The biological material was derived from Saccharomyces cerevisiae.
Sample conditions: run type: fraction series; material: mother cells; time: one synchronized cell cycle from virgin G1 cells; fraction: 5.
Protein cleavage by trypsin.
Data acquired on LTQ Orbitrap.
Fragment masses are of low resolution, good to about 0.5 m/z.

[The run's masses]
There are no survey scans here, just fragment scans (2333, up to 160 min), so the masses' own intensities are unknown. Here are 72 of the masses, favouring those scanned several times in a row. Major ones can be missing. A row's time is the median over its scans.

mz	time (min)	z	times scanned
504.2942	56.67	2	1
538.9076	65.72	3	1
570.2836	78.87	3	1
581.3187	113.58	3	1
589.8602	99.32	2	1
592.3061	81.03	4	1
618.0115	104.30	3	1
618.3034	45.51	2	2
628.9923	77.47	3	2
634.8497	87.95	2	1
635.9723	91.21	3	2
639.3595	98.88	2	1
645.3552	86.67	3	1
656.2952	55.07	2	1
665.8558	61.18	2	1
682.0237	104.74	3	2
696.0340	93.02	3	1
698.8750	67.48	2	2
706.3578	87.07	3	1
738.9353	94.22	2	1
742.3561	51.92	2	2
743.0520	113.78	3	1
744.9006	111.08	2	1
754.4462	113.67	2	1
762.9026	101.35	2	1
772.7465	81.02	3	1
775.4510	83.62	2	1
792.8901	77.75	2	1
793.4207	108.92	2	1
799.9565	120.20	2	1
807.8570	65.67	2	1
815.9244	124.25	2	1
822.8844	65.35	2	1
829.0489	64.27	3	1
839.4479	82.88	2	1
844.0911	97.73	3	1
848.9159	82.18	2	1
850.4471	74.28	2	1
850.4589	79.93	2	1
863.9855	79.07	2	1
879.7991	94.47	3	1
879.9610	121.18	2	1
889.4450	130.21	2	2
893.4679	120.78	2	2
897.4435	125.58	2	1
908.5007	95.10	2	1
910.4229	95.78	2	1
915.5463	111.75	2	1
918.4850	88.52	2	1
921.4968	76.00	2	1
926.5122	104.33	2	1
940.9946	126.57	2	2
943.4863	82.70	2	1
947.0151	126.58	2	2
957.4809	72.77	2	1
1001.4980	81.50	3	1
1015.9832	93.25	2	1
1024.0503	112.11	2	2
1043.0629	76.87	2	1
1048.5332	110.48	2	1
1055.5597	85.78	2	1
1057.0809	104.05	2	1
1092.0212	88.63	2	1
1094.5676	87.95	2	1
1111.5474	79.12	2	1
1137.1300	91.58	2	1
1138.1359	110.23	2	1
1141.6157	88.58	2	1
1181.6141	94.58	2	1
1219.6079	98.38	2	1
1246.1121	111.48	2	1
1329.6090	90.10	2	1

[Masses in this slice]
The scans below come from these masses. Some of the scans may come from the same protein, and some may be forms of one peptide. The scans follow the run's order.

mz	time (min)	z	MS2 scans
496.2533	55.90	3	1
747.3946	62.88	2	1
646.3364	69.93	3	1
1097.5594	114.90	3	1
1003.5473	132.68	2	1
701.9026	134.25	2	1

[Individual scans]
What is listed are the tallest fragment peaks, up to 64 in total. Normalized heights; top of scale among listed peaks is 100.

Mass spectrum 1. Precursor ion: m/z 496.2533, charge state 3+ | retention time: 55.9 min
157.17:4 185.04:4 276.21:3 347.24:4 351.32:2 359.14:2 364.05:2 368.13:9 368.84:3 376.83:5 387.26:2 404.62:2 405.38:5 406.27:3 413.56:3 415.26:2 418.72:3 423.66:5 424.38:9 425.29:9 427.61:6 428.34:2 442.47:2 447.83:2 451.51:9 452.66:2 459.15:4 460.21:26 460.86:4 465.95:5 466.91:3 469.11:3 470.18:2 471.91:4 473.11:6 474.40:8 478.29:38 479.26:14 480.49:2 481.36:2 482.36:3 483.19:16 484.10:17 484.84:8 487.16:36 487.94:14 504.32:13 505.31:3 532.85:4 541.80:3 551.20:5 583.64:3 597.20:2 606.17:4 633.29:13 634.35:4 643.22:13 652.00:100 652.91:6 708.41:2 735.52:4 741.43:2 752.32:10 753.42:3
Sequence: unassigned

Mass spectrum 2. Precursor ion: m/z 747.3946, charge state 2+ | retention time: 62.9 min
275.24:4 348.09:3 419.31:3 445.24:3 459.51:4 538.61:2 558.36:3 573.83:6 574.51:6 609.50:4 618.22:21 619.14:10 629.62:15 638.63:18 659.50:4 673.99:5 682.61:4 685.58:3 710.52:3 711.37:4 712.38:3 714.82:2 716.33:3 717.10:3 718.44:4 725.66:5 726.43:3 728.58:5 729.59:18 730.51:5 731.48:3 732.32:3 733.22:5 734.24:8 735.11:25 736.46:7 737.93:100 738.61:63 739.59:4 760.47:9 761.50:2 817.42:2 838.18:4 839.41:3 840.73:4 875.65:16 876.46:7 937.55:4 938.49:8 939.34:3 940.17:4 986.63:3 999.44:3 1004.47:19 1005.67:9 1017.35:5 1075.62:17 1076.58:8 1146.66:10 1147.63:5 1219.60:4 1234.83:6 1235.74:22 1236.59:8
Sequence: FAEAAEDTTVAIKK
Chance of being right: 0.99
Runners-up: none
Source protein: Mitogen-activated protein kinase SLT2/MPK1 (SLT2, Q00772)
Explained peaks: 275.24: y2 | 348.09: b3 | 419.31: b4 | 558.36: y5 | 573.83: y11 2+ | 638.63: y12 2+ | 659.50: y6 | 716.33: b7-H2O | 734.24: b7 | 737.93: prec-H2O 2+ | 760.47: y7 | 761.50: y7 iso1 | 875.65: y8 | 876.46: y8 iso1 | 1004.47: y9 | 1017.35: b10-H2O | 1075.62: y10 | 1076.58: y10 iso1 | 1146.66: y11 | 1147.63: y11 iso1 | 1219.60: b12

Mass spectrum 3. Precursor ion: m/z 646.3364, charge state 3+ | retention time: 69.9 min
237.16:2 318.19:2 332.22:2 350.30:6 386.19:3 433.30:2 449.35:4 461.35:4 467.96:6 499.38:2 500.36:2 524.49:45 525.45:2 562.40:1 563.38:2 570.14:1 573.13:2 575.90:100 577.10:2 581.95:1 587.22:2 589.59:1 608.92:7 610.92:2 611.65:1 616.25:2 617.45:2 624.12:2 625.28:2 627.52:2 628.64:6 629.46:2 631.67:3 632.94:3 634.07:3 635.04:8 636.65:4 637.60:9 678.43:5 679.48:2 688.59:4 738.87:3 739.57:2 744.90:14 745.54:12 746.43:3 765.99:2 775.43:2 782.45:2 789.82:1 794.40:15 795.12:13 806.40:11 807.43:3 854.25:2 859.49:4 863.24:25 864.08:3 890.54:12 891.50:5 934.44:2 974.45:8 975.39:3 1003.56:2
Sequence: IVHVINVDIKDDDENAK
Chance of being right: 0.99
Runners-up: none
Source protein: RNA polymerase II subunit A C-terminal domain phosphatase SSU72 (SSU72, P53538)
Explained peaks: 332.22: y3 | 350.30: b3 | 449.35: b4 | 461.35: y4 | 467.96: y8 2+ | 524.49: y9 2+ | 575.90: y15 3+ | 624.12: b11 2+ | 688.59: y12 2+ | 738.87: b13 2+ | 744.90: y13 2+ | 775.43: b7 | 794.40: y14 2+ or b14-H2O 2+ | 806.40: y7 | 807.43: y7 iso1 | 863.24: y15 2+ | 890.54: b8 | 891.50: b8 iso1 | 934.44: y8 | 1003.56: b9

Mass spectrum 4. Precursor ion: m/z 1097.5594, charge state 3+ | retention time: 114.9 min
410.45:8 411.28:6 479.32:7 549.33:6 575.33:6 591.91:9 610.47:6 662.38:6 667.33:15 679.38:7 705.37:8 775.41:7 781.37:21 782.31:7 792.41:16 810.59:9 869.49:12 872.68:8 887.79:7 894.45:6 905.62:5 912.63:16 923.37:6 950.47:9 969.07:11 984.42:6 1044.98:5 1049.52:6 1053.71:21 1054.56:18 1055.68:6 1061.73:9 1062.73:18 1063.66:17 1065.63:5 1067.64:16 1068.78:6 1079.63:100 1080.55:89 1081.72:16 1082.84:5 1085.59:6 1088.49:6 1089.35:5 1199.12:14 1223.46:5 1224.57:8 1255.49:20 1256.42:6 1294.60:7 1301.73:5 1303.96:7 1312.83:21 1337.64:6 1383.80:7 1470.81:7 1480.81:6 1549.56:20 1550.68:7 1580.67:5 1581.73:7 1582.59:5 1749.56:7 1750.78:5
Sequence: LPATEMSPLIQLSVGSQAISTGSGALNPEYMK
Chance of being right: 0.60
Runners-up: none
Source protein: Exportin-1 (CRM1, P30822), if the peptide is right
Explained peaks: 667.33: y5 | 781.37: y6 | 782.31: y6 iso1 | 894.45: y7 | 912.63: b18 2+ | 969.07: b19 2+ | 1053.71: b10 | 1199.12: b25 2+ | 1255.49: b26 2+ | 1294.60: b12 | 1312.83: b27 2+ | 1337.64: y13-NH3 | 1480.81: b14

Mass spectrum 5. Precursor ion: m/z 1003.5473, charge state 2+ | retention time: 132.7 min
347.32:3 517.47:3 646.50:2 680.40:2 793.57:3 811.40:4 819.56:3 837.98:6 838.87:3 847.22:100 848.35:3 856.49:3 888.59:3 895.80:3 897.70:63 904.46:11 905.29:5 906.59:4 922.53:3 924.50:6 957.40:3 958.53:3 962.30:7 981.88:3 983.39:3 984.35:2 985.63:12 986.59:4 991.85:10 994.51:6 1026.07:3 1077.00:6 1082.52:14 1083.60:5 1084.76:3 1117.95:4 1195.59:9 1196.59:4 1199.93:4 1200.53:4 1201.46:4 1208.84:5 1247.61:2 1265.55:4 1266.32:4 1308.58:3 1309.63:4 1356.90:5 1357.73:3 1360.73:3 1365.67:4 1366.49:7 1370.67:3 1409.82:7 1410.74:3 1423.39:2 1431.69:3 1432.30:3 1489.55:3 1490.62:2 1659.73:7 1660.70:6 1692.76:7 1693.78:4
Sequence: IVTPGETLIC(cam)YLEGIVTK
Chance of being right: 0.99
Runners-up: none
Source protein: Peroxisomal ATPase PEX1 (PEX1, P24004)
Explained peaks: 347.32: y3 | 680.40: b7-H2O | 811.40: b8 | 847.22: y15 2+ | 897.70: y16 2+ | 904.46: y8-H2O | 905.29: y8-H2O iso1 | 906.59: b9-H2O | 922.53: y8 | 924.50: b9 | 994.51: prec-H2O 2+ | 1082.52: y9 | 1083.60: y9 iso1 | 1195.59: y10 | 1196.59: y10 iso1 | 1247.61: b11 | 1360.73: b12 | 1409.82: y12 | 1410.74: y12 iso1 | 1659.73: b15 | 1660.70: b15 iso1 | 1692.76: y15 | 1693.78: y15 iso1

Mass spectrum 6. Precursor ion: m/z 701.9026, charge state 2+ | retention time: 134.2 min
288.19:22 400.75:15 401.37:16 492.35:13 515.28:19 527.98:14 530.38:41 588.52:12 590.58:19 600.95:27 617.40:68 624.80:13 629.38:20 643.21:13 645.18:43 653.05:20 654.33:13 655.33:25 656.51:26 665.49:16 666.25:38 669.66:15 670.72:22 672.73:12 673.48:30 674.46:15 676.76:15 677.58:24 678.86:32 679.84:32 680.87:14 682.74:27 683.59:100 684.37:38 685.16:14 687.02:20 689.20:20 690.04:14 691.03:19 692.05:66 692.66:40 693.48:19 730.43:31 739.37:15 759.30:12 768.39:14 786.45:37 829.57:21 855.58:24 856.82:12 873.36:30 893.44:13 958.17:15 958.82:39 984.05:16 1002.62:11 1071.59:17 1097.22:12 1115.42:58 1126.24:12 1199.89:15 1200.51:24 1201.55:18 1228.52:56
Sequence: SMLIEVISELLR
Chance of being right: 0.99
Runners-up: none
Source protein: Dynamin-related protein DNM1 (DNM1, P54861)
Explained peaks: 288.19: y2 | 401.37: y3 | 530.38: y4 | 617.40: y5 | 655.33: b6-H2O | 673.48: b6 | 674.46: b6 iso1 | 692.66: prec-H2O 2+ | 730.43: y6 | 768.39: b7-H2O | 786.45: b7 | 829.57: y7 | 855.58: b8-H2O | 873.36: b8 | 958.82: y8 | 1002.62: b9 | 1071.59: y9 | 1115.42: b10 | 1228.52: b11

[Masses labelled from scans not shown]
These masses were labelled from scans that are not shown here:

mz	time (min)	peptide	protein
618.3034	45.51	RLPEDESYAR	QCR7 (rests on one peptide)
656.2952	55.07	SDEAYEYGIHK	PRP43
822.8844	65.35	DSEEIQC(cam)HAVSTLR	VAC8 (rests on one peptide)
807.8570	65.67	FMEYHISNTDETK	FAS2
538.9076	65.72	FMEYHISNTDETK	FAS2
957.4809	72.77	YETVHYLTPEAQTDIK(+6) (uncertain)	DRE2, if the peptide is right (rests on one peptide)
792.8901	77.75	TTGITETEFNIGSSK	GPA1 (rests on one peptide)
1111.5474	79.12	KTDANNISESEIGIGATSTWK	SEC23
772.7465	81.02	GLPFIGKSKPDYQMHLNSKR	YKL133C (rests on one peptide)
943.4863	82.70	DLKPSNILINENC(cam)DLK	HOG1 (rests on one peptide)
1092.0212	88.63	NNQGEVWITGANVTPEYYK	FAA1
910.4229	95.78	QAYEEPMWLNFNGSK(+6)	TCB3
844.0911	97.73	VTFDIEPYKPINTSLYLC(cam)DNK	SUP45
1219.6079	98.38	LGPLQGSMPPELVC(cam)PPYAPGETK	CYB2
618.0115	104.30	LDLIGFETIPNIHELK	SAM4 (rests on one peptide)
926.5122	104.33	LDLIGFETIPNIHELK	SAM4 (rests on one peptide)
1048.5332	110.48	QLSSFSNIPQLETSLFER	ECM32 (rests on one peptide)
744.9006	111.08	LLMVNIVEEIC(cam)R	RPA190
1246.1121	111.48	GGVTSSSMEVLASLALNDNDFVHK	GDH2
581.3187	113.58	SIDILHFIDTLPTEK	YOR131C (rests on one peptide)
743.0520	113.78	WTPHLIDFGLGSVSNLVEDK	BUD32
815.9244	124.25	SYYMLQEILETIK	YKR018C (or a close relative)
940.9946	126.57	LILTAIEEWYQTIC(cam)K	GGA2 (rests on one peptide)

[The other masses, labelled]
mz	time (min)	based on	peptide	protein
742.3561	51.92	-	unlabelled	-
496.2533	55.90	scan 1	unlabelled	-
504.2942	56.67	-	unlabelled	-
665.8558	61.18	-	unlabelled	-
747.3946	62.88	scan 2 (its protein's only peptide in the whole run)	FAEAAEDTTVAIKK	SLT2 (rests on one peptide)
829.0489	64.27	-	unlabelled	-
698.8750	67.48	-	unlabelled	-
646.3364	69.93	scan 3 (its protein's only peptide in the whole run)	IVHVINVDIKDDDENAK	SSU72 (rests on one peptide)
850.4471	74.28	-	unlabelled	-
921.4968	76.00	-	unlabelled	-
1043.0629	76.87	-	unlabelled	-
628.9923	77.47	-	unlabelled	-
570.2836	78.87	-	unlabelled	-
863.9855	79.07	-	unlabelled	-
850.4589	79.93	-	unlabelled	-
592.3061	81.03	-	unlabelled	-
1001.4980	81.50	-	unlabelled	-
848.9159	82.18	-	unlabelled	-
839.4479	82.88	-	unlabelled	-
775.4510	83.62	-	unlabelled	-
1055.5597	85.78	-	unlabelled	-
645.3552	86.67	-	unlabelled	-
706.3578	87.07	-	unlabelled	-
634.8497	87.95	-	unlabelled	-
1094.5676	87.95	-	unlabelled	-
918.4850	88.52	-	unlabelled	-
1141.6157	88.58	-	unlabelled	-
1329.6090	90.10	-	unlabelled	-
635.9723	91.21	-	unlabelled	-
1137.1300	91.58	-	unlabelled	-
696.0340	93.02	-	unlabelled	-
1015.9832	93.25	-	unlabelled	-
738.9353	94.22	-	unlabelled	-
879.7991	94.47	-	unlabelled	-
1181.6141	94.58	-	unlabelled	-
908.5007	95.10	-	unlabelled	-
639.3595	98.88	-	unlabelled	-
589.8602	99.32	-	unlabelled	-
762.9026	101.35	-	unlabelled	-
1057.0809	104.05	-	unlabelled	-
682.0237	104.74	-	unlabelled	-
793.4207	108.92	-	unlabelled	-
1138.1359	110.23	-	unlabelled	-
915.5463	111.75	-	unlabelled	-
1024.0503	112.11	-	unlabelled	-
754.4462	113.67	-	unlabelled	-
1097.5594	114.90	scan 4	LPATEMSPLIQLSVGSQAISTGSGALNPEYMK (uncertain)	CRM1, if the peptide is right
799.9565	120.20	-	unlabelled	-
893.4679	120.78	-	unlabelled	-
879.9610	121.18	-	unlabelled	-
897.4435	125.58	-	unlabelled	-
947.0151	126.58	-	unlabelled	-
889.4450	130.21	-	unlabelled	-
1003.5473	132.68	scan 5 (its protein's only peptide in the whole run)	IVTPGETLIC(cam)YLEGIVTK	PEX1 (rests on one peptide)
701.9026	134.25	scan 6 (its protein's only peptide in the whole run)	SMLIEVISELLR	DNM1 (rests on one peptide)